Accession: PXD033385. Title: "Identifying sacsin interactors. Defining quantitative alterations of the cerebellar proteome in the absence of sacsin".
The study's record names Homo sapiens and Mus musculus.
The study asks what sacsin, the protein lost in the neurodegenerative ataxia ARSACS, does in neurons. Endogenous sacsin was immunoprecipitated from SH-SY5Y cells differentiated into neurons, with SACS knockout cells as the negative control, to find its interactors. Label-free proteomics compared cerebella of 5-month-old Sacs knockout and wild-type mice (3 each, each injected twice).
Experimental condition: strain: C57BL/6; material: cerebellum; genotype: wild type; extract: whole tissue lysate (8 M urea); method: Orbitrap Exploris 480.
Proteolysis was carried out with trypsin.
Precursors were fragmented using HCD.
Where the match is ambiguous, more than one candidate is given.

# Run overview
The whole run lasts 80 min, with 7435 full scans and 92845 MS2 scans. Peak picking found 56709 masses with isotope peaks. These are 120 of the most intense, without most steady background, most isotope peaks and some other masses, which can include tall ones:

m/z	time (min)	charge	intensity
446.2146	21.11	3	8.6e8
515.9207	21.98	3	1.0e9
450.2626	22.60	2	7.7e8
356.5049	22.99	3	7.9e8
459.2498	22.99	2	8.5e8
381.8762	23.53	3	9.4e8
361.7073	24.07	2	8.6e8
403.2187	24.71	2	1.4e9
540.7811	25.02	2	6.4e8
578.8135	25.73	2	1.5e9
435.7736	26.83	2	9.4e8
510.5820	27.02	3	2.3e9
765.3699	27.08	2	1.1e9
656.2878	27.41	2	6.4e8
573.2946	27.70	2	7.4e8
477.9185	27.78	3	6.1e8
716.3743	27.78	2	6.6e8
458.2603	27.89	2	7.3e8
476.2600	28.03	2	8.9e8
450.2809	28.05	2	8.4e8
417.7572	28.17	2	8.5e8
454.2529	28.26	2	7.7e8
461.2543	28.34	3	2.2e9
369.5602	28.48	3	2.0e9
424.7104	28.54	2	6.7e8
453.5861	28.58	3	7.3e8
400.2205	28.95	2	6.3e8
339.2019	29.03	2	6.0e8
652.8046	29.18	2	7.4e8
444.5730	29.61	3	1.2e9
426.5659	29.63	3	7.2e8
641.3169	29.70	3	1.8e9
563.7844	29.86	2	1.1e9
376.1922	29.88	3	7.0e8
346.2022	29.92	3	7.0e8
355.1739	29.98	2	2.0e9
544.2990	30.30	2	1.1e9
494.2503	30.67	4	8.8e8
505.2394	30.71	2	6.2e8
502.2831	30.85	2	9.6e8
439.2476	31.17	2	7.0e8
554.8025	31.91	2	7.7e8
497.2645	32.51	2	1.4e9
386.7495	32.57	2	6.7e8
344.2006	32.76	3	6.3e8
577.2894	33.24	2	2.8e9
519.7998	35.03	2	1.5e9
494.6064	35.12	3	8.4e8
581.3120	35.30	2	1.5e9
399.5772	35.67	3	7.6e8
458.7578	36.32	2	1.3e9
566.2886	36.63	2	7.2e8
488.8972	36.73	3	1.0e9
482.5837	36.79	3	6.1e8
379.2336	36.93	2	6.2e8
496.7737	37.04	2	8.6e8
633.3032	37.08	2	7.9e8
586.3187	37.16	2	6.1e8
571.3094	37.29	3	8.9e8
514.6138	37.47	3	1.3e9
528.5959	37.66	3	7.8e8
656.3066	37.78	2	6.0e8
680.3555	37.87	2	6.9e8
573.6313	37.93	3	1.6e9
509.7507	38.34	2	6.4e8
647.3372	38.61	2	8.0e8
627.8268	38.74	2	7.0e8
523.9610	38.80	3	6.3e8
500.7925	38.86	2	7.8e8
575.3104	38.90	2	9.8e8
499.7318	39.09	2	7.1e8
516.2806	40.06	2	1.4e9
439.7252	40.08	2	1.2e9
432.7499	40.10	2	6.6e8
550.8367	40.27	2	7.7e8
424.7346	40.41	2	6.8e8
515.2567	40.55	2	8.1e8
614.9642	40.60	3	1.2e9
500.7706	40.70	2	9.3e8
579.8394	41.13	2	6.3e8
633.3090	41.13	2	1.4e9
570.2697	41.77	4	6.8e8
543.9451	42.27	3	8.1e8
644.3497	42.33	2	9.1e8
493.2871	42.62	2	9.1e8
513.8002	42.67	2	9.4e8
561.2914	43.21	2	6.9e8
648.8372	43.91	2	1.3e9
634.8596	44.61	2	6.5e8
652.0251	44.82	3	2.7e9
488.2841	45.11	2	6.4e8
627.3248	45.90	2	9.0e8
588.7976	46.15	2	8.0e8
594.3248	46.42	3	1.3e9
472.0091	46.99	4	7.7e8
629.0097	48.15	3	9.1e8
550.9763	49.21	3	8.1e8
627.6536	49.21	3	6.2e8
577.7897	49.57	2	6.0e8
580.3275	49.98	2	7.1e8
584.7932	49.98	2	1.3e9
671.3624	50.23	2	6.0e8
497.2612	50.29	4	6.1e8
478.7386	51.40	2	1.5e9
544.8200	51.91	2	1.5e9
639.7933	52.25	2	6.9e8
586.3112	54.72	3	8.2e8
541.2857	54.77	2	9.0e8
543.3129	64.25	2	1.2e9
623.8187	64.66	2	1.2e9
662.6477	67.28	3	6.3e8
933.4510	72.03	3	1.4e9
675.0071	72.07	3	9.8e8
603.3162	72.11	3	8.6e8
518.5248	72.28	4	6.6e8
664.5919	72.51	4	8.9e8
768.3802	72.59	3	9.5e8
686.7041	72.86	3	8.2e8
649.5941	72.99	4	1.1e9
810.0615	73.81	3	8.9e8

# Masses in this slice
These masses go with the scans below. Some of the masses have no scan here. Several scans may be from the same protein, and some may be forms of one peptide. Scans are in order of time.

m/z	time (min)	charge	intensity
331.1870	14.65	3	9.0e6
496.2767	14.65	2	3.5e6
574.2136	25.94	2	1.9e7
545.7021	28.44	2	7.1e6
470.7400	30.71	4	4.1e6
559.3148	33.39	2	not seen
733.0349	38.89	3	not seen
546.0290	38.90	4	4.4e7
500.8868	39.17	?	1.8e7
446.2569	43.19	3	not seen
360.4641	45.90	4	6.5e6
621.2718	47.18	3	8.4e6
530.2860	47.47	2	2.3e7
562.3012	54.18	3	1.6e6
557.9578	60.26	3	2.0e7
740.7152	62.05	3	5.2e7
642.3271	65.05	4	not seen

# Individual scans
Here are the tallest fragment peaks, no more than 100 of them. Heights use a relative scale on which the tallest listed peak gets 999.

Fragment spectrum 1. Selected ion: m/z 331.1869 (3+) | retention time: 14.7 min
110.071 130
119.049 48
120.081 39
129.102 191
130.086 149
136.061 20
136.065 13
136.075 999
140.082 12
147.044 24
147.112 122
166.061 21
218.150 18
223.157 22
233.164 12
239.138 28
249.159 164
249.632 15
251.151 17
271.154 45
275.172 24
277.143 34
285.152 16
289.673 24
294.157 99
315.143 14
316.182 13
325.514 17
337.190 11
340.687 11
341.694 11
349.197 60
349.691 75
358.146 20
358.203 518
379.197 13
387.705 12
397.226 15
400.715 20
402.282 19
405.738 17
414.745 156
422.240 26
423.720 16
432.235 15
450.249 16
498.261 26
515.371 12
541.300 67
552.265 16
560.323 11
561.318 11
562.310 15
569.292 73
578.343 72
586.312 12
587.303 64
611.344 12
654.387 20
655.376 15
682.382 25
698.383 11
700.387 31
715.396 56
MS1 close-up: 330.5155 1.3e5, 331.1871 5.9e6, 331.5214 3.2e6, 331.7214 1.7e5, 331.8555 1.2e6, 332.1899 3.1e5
Peak assignments: 110.071 is immonium H, 120.081 is immonium F, 129.102 is y1-H2O+, 130.086 is y1-NH3+, 136.075 is immonium Y, 147.112 is y1+, 218.150 is y2+, 223.157 is internal-LH-CO, 239.138 is y6+++, 249.159 is a2+, 251.151 is internal-LH, 275.172 is y3+, 289.673 is y5++, 325.514 is parent-NH3+++, 349.691 is y6-NH3++, 358.203 is y6++, 379.197 is b6-NH3++, 387.705 is b6++, 414.745 is y7++, 422.240 is y4+, 432.235 is internal-RFGA, 561.318 is y5-NH3+, 578.343 is y5+, 715.396 is y6+
Peptide candidates:
#1 YLHRFGAK: confident

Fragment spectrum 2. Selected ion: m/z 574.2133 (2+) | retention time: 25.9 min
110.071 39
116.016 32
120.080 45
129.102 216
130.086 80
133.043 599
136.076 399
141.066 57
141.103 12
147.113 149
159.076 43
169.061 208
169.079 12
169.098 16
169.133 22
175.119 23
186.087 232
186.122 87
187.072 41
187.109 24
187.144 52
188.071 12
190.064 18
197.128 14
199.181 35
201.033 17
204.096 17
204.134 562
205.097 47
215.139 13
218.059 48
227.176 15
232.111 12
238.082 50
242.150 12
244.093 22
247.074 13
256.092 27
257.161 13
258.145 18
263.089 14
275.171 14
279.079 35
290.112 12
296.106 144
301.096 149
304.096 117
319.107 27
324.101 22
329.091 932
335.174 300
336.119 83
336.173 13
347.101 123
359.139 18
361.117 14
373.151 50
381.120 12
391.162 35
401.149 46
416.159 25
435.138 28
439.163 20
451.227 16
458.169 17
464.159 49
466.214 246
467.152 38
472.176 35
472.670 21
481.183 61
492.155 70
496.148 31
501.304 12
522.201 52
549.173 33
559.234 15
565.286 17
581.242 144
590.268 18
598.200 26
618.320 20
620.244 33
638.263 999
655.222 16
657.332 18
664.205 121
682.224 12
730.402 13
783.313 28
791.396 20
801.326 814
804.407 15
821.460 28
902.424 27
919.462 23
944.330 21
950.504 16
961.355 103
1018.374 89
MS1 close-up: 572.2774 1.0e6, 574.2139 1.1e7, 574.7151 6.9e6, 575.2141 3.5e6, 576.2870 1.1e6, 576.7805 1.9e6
Peak assignments: 129.102 is y1-H2O+, 130.086 is y1-NH3+, 133.043 is immonium C(cam), 136.076 is immonium Y, 147.113 is y1+, 159.076 is a2+, 169.061 is b2-H2O+, 186.122 is y2-H2O+, 187.072 is b2+, 187.109 is y2-NH3+, 190.064 is internal-GC(cam)-CO, 204.134 is y2+, 218.059 is internal-GC(cam), 247.074 is internal-DM, 263.089 is internal-MM, 296.106 is internal-C(cam)Y-CO, 304.096 is internal-GDM, 319.107 is a3+, 324.101 is internal-C(cam)Y, 329.091 is b3-H2O+, 335.174 is y3+, 336.119 is internal-YGD, 347.101 is b3+, 381.120 is internal-GC(cam)Y, 435.138 is internal-GDMM, 466.214 is y4+, 472.176 is y8-H2O++, 472.670 is y8-NH3++, 481.183 is y8++, 492.155 is b4-H2O+, 496.148 is internal-C(cam)YGD, 549.173 is b5-H2O+, 581.242 is y5+, 638.263 is y6+, 664.205 is b6-H2O+, 783.313 is y7-H2O+, 801.326 is y7+, 944.330 is y8-NH3+, 961.355 is y8+, 1018.374 is y9+
Peptide candidates:
#1 EGC(cam)YGDMMGK: confident

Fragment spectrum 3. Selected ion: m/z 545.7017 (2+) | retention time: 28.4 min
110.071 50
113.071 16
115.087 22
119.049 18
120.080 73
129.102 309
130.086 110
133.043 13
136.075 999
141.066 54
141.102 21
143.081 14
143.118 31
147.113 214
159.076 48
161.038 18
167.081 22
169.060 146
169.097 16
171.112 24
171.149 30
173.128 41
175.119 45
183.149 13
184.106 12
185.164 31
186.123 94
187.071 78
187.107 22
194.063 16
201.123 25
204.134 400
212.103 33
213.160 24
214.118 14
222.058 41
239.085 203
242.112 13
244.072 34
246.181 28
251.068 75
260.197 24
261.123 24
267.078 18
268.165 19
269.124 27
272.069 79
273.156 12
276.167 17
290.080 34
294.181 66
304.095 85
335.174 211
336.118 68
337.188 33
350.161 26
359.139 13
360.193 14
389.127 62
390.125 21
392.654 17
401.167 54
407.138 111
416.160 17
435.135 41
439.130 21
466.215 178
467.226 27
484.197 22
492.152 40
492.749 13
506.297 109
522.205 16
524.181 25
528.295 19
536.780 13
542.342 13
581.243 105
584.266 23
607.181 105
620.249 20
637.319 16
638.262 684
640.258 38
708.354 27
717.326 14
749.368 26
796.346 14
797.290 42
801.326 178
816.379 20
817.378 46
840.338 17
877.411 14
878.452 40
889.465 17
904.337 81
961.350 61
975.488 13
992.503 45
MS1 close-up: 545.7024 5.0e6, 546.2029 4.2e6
Relative to scan 2, this peptide measures about 57.02 Da lighter. Recurring here: scan 2's b2+, y1+, y2+, y3+, y4+, y5+, y6+ and y7+. Moved by the same mass: that scan's b3+ to 290.080, y8+ to 904.337, y9+ to 961.350.
Peak assignments: 129.102 is y1-H2O+, 130.086 is y1-NH3+, 133.043 is internal-GC-CO, 136.075 is immonium Y, 147.113 is y1+, 159.076 is a2+, 161.038 is internal-GC, 169.060 is b2-H2O+, 186.123 is y2-H2O+, 187.071 is b2+, 187.107 is y2-NH3+, 204.134 is y2+, 239.085 is internal-CY-CO, 267.078 is internal-CY, 272.069 is b3-H2O+, 290.080 is b3+, 304.095 is internal-GDM, 335.174 is y3+, 336.118 is internal-YGD, 392.654 is y7-NH3++, 401.167 is y7++, 435.135 is b4-H2O+, 439.130 is internal-CYGD, 466.215 is y4+, 492.152 is b5-H2O+, 581.243 is y5+, 607.181 is b6-H2O+, 620.249 is y6-H2O+, 638.262 is y6+, 801.326 is y7+, 904.337 is y8+, 961.350 is y9+
Peptide candidates:
#1 EGCYGDMMGK: confident

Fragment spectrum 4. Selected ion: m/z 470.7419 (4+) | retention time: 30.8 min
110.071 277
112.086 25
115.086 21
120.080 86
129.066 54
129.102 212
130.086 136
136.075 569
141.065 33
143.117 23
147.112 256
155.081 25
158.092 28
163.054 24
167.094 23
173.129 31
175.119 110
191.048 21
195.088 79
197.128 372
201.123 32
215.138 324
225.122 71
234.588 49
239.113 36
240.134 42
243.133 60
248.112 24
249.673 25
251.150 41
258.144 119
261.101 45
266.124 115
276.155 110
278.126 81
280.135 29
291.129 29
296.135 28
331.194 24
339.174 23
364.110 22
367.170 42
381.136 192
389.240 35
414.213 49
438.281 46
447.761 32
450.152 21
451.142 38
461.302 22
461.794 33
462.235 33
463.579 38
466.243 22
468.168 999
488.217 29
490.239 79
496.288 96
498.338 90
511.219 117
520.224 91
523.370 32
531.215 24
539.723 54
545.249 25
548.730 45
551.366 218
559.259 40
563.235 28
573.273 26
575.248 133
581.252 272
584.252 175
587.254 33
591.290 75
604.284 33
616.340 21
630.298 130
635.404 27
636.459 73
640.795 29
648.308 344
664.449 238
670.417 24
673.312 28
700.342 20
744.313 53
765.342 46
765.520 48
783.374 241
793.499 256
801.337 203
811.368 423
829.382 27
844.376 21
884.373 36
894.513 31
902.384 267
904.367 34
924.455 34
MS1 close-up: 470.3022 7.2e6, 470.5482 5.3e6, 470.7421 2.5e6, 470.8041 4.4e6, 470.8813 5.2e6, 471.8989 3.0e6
Peak assignments: 110.071 is immonium H, 112.086 is immonium R-NH3, 136.075 is immonium Y, 158.092 is y1-NH3+, 175.119 is y1+, 249.673 is y4++, 251.150 is b2+, 331.194 is y9+++, 414.213 is b3+, 447.761 is y8++, 466.243 is parent-H2O++++, 496.288 is y9++, 498.338 is y4+, 545.249 is b4+, 635.404 is y5+, 673.312 is b5+, 894.513 is y8+
Peptide candidates:
#1 LHYMQESPGTTHPLLR: confident
Likely co-fragmented peptide: RLPALLEK [z=2] - 147.112 is y1+, 276.155 is y2+, 389.240 is y3+, 438.281 is b4+, 551.366 is b5+, 664.449 is b6+, 670.417 is y6+

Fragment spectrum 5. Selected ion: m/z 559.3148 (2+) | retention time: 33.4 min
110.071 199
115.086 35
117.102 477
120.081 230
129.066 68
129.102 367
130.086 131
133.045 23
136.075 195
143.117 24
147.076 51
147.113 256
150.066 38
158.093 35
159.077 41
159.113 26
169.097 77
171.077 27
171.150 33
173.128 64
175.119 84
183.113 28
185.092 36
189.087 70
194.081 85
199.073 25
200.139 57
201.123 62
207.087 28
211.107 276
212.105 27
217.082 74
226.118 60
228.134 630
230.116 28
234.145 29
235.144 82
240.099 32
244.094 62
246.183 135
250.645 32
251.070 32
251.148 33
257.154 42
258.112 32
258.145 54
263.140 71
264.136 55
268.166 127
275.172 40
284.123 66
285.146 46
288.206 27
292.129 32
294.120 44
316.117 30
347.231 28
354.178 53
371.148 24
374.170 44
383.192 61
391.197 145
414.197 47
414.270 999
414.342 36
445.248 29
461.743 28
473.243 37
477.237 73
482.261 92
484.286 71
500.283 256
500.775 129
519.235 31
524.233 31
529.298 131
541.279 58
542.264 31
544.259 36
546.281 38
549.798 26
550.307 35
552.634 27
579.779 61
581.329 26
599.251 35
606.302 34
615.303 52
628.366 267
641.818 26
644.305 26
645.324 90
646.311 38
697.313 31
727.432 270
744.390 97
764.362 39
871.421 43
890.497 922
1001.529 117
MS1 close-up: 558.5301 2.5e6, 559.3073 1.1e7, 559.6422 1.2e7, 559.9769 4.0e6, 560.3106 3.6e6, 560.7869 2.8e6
Peak assignments: 129.102 is y1-H2O+, 130.086 is y1-NH3+, 136.075 is immonium Y, 147.113 is y1+, 169.097 is internal-PA, 200.139 is a2+, 211.107 is b2-NH3+, 228.134 is b2+, 235.144 is internal-YV-CO, 246.183 is y2+, 263.140 is internal-YV, 264.136 is internal-QY-CO, 268.166 is internal-PAV, 284.123 is internal-DPA, 292.129 is internal-QY, 374.170 is b3-NH3+, 383.192 is internal-VDPA, 391.197 is b3+, 414.270 is y4+, 473.243 is b4-NH3+, 477.237 is internal-YVVD, 500.775 is y9-H2O++, 529.298 is y5+, 550.307 is parent-H2O++, 628.366 is y6+, 727.432 is y7+, 890.497 is y8+, 1001.529 is y9-NH3+
Peptide candidates:
#1 VQYVVDPAVK: confident

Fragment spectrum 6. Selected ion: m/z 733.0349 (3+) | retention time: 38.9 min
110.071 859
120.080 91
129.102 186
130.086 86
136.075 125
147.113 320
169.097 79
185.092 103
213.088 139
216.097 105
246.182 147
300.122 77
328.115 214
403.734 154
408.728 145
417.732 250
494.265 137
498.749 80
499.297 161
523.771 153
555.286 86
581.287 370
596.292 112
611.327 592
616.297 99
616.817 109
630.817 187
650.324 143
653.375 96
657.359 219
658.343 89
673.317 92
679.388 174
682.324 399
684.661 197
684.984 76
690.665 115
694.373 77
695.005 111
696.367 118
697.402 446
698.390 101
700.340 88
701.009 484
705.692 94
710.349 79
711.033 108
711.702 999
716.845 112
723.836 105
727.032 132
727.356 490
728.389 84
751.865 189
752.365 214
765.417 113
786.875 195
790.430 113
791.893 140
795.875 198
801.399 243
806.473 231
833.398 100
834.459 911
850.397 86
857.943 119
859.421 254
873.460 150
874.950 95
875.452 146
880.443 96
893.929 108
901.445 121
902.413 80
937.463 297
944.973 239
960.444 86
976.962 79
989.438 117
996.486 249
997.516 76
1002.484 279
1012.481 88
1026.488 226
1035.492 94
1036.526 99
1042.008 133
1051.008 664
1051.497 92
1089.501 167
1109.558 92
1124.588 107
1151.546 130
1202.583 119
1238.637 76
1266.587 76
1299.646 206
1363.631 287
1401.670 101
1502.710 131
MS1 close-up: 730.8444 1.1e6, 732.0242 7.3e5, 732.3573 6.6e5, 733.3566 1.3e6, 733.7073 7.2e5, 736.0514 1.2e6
Peak assignments: 110.071 is immonium H, 129.102 is y1-H2O+, 130.086 is y1-NH3+, 147.113 is y1+, 185.092 is internal-PD-CO, 213.088 is internal-PD, 246.182 is y2+, 328.115 is internal-PDD, 408.728 is b8-H2O++, 417.732 is b8++, 494.265 is y4+, 499.297 is b5+, 523.771 is b10++, 581.287 is b11++, 630.817 is b12++, 650.324 is b13-H2O++, 673.317 is y13-H2O++, 679.388 is b7-H2O+, 682.324 is y13++, 694.373 is y6+, 697.402 is b7+, 711.702 is parent-CH4SO+++, 716.845 is b14++, 727.032 is parent-H2O+++, 727.356 is parent-NH3+++, 752.365 is b15++, 765.417 is y7+, 786.875 is b16-H2O++, 795.875 is b16++, 834.459 is b8+, 880.443 is y8+, 893.929 is b18-H2O++, 937.463 is y9+, 1036.526 is y10+, 1151.546 is y11+, 1202.583 is y12-CH4SO+, 1266.587 is y12+, 1299.646 is b13-H2O+, 1363.631 is y13+
Peptide candidates:
#1 GRVSVPTHPDDVGDASLTM(ox)VK: confident

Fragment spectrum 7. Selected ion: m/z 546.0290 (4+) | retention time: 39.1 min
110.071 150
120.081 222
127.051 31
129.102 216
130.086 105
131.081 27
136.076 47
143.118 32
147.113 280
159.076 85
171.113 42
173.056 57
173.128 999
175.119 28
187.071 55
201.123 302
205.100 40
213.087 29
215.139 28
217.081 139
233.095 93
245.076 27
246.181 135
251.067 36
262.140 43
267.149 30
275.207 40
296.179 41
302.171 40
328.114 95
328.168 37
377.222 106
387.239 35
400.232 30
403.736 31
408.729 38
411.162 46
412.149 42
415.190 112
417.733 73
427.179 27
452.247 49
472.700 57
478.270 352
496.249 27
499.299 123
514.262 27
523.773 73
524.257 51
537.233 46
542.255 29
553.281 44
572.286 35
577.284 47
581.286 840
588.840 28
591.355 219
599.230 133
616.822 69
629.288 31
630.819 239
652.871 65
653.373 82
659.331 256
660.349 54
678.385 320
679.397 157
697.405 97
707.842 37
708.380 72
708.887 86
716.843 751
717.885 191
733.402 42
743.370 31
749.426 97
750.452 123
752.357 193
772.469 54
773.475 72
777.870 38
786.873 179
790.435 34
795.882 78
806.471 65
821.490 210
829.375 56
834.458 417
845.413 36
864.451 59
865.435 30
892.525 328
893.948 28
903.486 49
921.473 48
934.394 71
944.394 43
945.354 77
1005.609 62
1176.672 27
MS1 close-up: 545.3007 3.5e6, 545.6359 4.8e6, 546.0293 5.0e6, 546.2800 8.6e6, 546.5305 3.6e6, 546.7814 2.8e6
Against scan 6, the neutral mass is about 16.00 Da lighter. The peaks in common include scan 6's b10++, b11++, b12++, b14++, b15++, b16++, y1+ and y2+. Shifted by that mass: that scan's y4+ to 478.270, y6+ to 678.385, y7+ to 749.426, y8+ to 864.451, y9+ to 921.473.
Peak assignments: 110.071 is immonium H, 129.102 is y1-H2O+, 130.086 is y1-NH3+, 131.081 is internal-AS-CO, 147.113 is y1+, 159.076 is internal-AS, 173.056 is internal-GD, 173.128 is internal-SL-CO, 187.071 is internal-DA, 201.123 is internal-SL, 205.100 is internal-TM-CO, 213.087 is internal-PD, 215.139 is internal-LT, 233.095 is internal-TM, 246.181 is y2+, 296.179 is y5++, 302.171 is internal-SLT, 328.114 is internal-PDD, 377.222 is y3+, 400.232 is b4+, 408.729 is b8-H2O++, 417.733 is b8++, 478.270 is y4+, 499.299 is b5+, 523.773 is b10++, 572.286 is b11-H2O++, 581.286 is b11++, 591.355 is y5+, 599.230 is internal-PDDVGD, 630.819 is b12++, 659.331 is b13++, 678.385 is y6+, 697.405 is b7+, 707.842 is b14-H2O++, 716.843 is b14++, 749.426 is y7+, 752.357 is b15++, 786.873 is b16-H2O++, 795.882 is b16++, 834.458 is b8+, 864.451 is y8+, 893.948 is b18-H2O++, 921.473 is y9+
Peptide candidates:
#1 GRVSVPTHPDDVGDASLTMVK: confident

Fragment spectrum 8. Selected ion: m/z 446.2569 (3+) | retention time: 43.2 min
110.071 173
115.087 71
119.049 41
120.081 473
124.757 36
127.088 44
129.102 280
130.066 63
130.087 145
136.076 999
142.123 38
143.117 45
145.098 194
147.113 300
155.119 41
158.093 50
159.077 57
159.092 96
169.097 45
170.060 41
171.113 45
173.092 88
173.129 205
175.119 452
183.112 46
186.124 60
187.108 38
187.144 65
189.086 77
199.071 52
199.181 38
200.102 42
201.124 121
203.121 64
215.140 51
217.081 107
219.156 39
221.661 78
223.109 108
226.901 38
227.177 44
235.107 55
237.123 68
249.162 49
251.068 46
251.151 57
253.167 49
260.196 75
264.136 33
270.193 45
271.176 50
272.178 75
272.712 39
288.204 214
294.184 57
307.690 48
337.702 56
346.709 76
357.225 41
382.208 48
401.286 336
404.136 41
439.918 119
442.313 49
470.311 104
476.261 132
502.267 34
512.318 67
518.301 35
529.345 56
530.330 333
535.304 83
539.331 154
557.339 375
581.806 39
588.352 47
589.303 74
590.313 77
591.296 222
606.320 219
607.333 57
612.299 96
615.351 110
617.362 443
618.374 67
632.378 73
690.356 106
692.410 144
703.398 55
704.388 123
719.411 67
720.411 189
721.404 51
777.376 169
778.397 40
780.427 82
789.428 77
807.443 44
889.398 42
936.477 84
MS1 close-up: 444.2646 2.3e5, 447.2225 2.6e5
Peak assignments: 127.088 is b2-NH3++, 136.076 is immonium Y, 158.093 is y1-NH3+, 175.119 is y1+, 253.167 is b2-NH3+, 270.193 is b2+, 271.176 is y2-NH3+, 288.204 is y2+, 357.225 is b3+, 382.208 is y6-NH3++, 401.286 is y3+, 442.313 is a4+, 470.311 is b4+, 512.318 is y4-H2O+, 529.345 is a5+, 530.330 is y4+, 539.331 is b5-H2O+, 557.339 is b5+, 617.362 is y5+, 692.410 is a6+, 720.411 is b6+, 780.427 is y6+, 789.428 is b7-H2O+, 807.443 is b7+, 936.477 is b8+
Peptide candidates:
#1 LRSLSYSEILR: confident

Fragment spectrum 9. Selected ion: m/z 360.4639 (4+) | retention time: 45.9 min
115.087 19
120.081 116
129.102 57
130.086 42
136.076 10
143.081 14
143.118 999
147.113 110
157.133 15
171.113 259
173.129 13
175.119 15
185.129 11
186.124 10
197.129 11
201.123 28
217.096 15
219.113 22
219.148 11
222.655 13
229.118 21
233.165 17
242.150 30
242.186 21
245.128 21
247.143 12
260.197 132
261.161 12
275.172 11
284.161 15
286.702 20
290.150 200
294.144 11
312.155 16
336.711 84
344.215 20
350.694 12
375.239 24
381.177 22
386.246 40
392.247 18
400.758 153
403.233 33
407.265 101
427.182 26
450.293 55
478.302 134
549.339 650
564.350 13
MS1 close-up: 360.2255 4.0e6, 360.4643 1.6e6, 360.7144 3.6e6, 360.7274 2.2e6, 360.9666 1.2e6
Peak assignments: 129.102 is y1-H2O+, 130.086 is y1-NH3+, 147.113 is y1+, 284.161 is a3+, 286.702 is y4++, 294.144 is b3-H2O+, 312.155 is b3+, 344.215 is y5++, 392.247 is y6-NH3++, 400.758 is y6++, 427.182 is b4+, 450.293 is y7++, 564.350 is y9++
Peptide candidates:
#1 ES(-h2o)IDLVLDRIRK: doubtful
#2 E(-h2o)SIDLVLDRIRK: doubtful
Same sequence; the site is what is uncertain.

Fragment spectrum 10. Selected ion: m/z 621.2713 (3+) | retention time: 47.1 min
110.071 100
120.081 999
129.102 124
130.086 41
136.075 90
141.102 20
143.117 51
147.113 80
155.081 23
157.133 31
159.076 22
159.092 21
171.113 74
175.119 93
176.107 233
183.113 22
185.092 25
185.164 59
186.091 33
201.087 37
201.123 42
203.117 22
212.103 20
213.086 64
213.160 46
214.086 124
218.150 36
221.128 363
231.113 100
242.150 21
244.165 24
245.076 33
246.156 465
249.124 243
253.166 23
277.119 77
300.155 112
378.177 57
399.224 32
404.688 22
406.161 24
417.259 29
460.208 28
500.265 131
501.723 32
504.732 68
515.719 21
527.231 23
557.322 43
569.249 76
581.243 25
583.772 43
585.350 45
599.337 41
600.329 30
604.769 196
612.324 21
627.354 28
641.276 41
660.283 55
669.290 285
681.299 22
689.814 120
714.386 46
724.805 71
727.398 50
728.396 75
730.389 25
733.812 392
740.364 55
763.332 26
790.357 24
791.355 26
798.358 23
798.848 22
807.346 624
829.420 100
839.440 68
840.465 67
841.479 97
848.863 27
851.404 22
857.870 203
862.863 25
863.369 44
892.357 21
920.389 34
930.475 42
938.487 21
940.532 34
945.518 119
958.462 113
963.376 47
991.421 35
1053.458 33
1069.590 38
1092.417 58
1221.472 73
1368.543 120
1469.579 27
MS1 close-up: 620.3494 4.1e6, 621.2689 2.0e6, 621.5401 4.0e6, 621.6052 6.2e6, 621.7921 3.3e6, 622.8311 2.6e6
Peak assignments: 120.081 is immonium F, 175.119 is y1+, 201.087 is internal-EA, 221.128 is a2+, 231.113 is b2-H2O+, 246.156 is y2+, 249.124 is b2+, 277.119 is internal-FE, 378.177 is b3-H2O+, 404.688 is y7++, 406.161 is internal-FEE, 460.208 is y8-H2O++, 504.732 is y9++, 569.249 is y10++, 604.769 is y11++, 660.283 is y12-H2O++, 669.290 is y12++, 724.805 is y13-H2O++, 733.812 is y13++, 790.357 is y7-H2O+, 807.346 is y14++, 848.863 is y15-H2O++, 857.870 is y15++, 920.389 is y8-NH3+, 991.421 is y9-NH3+
Peptide candidates:
#1 FTFEEAEAECTSRDAR: confident

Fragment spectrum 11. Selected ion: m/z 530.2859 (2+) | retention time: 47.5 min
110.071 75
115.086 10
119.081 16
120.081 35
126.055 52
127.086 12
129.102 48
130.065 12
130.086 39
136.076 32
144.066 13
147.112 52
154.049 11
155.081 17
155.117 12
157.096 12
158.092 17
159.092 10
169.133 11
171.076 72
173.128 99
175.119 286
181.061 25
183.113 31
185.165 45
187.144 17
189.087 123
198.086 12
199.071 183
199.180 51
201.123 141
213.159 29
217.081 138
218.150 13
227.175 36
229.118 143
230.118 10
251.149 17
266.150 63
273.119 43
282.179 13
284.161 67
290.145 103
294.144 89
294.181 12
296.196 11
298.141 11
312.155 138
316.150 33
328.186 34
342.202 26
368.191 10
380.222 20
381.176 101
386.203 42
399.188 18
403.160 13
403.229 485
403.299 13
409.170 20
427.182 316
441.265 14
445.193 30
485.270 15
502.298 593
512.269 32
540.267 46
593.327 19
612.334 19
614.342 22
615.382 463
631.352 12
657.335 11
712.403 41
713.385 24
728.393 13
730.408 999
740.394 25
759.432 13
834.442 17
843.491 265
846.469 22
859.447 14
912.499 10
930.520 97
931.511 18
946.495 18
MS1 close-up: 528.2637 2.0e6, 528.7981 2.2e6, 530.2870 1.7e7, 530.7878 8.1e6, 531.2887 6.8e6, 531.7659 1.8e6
Peak assignments: 158.092 is y1-NH3+, 173.128 is internal-SI-CO, 175.119 is y1+, 183.113 is internal-SI-H2O, 185.165 is internal-LV-CO, 189.087 is a2+, 199.071 is b2-H2O+, 201.123 is internal-SI, 213.159 is internal-LV, 217.081 is b2+, 229.118 is internal-ID, 273.119 is y2-NH3+, 290.145 is y2+, 298.141 is internal-SID-H2O, 312.155 is b3-H2O+, 316.150 is internal-SID, 328.186 is internal-DLV, 342.202 is internal-IDL, 386.203 is y3-NH3+, 403.229 is y3+, 427.182 is b4-H2O+, 445.193 is b4+, 485.270 is y4-NH3+, 502.298 is y4+, 540.267 is b5-H2O+, 615.382 is y5+, 712.403 is y6-H2O+, 713.385 is y6-NH3+, 730.408 is y6+, 843.491 is y7+, 930.520 is y8+
Peptide candidates:
#1 ESIDLVLDR: confident

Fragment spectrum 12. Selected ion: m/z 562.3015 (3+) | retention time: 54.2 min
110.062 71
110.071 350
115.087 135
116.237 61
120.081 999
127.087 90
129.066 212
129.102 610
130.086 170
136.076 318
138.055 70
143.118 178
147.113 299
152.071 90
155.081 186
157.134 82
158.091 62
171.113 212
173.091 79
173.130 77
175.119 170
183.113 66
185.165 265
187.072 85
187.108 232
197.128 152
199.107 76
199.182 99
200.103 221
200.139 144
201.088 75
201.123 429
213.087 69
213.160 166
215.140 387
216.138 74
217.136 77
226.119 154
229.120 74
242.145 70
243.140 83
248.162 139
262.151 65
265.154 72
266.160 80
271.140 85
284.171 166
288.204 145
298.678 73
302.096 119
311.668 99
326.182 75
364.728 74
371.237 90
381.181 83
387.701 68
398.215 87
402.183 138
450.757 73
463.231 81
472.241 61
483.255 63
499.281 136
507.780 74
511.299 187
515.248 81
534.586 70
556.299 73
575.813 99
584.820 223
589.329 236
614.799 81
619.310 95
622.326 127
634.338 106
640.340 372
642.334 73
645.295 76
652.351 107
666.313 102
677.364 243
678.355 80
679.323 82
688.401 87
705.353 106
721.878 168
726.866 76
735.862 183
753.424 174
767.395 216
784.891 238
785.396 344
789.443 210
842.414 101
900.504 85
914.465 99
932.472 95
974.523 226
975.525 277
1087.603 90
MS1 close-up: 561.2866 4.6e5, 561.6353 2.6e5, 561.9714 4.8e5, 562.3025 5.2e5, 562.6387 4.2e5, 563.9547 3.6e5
Peak assignments: 110.071 is immonium H, 120.081 is immonium F, 129.102 is y1-H2O+, 130.086 is y1-NH3+, 147.113 is y1+, 215.140 is a2+, 266.160 is y2-H2O+, 284.171 is y2+, 311.668 is y5-H2O++, 381.181 is y3-NH3+, 398.215 is y3+, 450.757 is y7++, 472.241 is internal-KLDD, 511.299 is y4+, 556.299 is parent-H2O+++, 622.326 is y10++, 640.340 is y5+, 677.364 is y11-H2O++, 721.878 is y12++, 753.424 is y6+, 767.395 is b7-H2O+, 785.396 is b7+, 900.504 is y7+, 914.465 is b8-H2O+, 932.472 is b8+
Peptide candidates:
#1 EIAKLDDFLELNHK: confident

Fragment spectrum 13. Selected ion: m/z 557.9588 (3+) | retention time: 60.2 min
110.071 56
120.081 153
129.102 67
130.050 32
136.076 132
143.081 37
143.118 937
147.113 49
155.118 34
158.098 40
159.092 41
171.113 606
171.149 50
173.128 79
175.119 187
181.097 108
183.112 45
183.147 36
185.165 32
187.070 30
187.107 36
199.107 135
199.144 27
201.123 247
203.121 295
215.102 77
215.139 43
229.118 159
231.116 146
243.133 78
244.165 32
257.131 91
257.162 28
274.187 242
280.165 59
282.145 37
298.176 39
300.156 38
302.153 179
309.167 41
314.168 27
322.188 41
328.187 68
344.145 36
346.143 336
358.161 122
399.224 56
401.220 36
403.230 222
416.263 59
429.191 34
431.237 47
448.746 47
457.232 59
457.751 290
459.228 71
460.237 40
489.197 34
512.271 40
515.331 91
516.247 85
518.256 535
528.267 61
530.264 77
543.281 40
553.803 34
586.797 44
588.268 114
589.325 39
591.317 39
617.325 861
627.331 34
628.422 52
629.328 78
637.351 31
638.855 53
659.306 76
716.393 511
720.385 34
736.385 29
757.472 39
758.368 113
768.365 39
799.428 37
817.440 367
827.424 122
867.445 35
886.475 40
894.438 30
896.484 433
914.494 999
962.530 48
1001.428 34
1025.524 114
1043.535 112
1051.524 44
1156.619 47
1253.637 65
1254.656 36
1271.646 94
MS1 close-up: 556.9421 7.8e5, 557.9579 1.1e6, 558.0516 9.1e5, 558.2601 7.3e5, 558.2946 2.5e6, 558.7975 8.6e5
Peak assignments: 143.118 is a2+, 171.113 is b2+, 171.149 is internal-VV-CO, 173.128 is internal-TV-CO, 175.119 is y1+, 181.097 is internal-PT-H2O, 183.112 is internal-TV-H2O, 187.107 is internal-VD-CO, 199.107 is internal-PT, 199.144 is internal-VV, 201.123 is internal-TV, 203.121 is internal-VM-CO, 215.102 is internal-VD, 215.139 is internal-LE-CO, 229.118 is internal-DL, 231.116 is internal-VM, 243.133 is internal-LE, 257.162 is y2-NH3+, 274.187 is y2+, 280.165 is internal-PTV-H2O, 298.176 is internal-PTV, 302.153 is b3+, 309.167 is y5++, 328.187 is internal-VDL, 344.145 is internal-VDE, 346.143 is internal-MVD, 358.161 is internal-DLE, 401.220 is b4+, 403.230 is y3+, 448.746 is y8-H2O++, 457.232 is internal-VDLE, 457.751 is y8++, 459.228 is internal-MVDL, 512.271 is internal-PTVVD, 516.247 is b5+, 518.256 is y4+, 617.325 is y5+, 629.328 is b6+, 716.393 is y6+, 758.368 is b7+, 799.428 is y7-H2O+, 817.440 is y7+, 896.484 is y8-H2O+, 914.494 is y8+, 1025.524 is y9-H2O+, 1043.535 is y9+, 1156.619 is y10+, 1253.637 is y11-H2O+, 1271.646 is y11+
Peptide candidates:
#1 AVMVDLEPTVVDEVR: confident

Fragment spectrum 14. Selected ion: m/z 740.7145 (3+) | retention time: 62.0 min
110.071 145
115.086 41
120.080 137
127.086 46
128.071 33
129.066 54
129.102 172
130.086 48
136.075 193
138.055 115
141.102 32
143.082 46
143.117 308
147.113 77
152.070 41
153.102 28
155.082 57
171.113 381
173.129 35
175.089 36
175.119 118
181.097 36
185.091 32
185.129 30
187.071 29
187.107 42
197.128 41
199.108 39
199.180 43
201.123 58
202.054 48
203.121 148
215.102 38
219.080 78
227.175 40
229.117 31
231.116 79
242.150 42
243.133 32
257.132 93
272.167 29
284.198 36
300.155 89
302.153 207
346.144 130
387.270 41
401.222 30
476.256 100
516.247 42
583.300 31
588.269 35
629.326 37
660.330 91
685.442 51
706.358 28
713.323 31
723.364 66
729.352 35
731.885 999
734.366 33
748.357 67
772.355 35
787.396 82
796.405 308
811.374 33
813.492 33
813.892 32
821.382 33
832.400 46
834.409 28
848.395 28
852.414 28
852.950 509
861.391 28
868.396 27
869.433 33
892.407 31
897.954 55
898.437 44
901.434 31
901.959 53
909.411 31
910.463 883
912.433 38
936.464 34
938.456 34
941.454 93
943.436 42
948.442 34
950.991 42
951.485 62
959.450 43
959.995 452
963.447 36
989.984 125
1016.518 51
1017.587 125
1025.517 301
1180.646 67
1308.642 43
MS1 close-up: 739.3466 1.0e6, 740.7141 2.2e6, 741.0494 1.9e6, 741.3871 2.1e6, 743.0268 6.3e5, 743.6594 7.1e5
Against scan 13, the neutral mass is about 548.27 Da heavier. The peaks in common include that scan's b2+, b3+, b4+, b5+, b6+ and y1+. Shifted by that mass, divided by the ion's charge: scan 13's y5++ to 583.300 (y10++ here), y8++ to 731.885 (y13++ here).
Peak assignments: 129.066 is internal-AG, 136.075 is immonium Y, 143.117 is a2+, 153.102 is b2-H2O+, 171.113 is b2+, 173.129 is internal-TV-CO, 175.119 is y1+, 181.097 is internal-PT-H2O, 187.107 is internal-VD-CO, 199.108 is internal-PT, 201.123 is internal-TV, 203.121 is internal-VM-CO, 215.102 is internal-VD, 229.117 is internal-DL, 231.116 is internal-VM, 243.133 is internal-LE, 302.153 is b3+, 346.144 is internal-MVD, 401.222 is b4+, 476.256 is y8++, 516.247 is b5+, 583.300 is y10++, 629.326 is b6+, 706.358 is y6-NH3+, 731.885 is y13++, 787.396 is y14-H2O++, 796.405 is y14++, 852.950 is y15++, 910.463 is y16++, 950.991 is y17-H2O++, 951.485 is y17-H2O++ isotope, 959.995 is y17++, 1016.518 is y18-H2O++, 1025.517 is y18++
Peptide candidates:
#1 AVMVDLEPTVVDEVRAGTYR: fairly confident

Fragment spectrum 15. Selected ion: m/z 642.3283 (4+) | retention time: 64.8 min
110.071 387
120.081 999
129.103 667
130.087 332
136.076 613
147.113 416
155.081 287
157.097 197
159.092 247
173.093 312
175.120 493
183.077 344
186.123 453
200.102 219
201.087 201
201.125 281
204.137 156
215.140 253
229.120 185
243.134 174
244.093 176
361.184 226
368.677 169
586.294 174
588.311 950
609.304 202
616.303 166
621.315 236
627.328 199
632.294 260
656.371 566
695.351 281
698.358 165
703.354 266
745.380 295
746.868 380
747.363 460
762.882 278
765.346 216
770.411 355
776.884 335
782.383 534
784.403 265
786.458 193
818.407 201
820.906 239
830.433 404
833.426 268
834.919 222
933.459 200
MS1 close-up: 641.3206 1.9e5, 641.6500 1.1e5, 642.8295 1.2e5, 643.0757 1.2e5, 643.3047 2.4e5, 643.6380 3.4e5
Peak assignments: 120.081 is immonium F, 129.103 is y1-H2O+, 130.087 is y1-NH3+, 147.113 is y1+, 588.311 is b5+, 656.371 is y6+, 703.354 is b12++, 770.411 is y7+, 776.884 is b13++, 833.426 is b14++
Peptide candidates:
#1 KNTIMFDDIGRNFLMNPQNGLK: fairly confident

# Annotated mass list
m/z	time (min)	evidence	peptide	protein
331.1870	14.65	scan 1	YLHRFGAK	Glud1 (or a close relative)
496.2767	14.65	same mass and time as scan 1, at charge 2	YLHRFGAK	Glud1 (or a close relative)
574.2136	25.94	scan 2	EGC(cam)YGDMMGK	Vcan
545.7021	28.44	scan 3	EGCYGDMMGK	Vcan
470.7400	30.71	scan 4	LHYMQESPGTTHPLLR	Smcr8
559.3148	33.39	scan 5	VQYVVDPAVK	Anapc1
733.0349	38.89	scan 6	GRVSVPTHPDDVGDASLTM(ox)VK	Vcan
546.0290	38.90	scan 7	GRVSVPTHPDDVGDASLTMVK	Vcan
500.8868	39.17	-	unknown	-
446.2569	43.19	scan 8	LRSLSYSEILR	Elmo2
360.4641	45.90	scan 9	ES(-h2o)IDLVLDRIRK (only a guess)	Tuba8, if the peptide is right
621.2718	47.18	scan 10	FTFEEAEAECTSRDAR	Vcan
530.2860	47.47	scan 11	ESIDLVLDR	Tuba8
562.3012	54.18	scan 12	EIAKLDDFLELNHK	Ublcp1
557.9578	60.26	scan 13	AVMVDLEPTVVDEVR	Tuba8
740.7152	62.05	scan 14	AVMVDLEPTVVDEVRAGTYR	Tuba8
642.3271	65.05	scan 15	KNTIMFDDIGRNFLMNPQNGLK	Ublcp1

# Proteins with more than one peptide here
- Scans 2, 3, 6, 7 and 10: 3 peptides of Versican core protein (Vcan, Q62059). These scans cover residues 99-119, 215-224 and 261-276 of its 3357 residues.
- Scans 11, 13 and 14: 3 peptides of Tubulin alpha-8 chain (Tuba8, Q9JJZ2). These scans cover residues 65-84 and 113-121 of its 449 residues. Scan 9 may belong here too.
- Scans 12 and 15: 2 peptides of Ubiquitin-like domain-containing CTD phosphatase 1 (Ublcp1, Q8BGR9). These scans cover residues 246-267 and 293-306 of its 318 residues.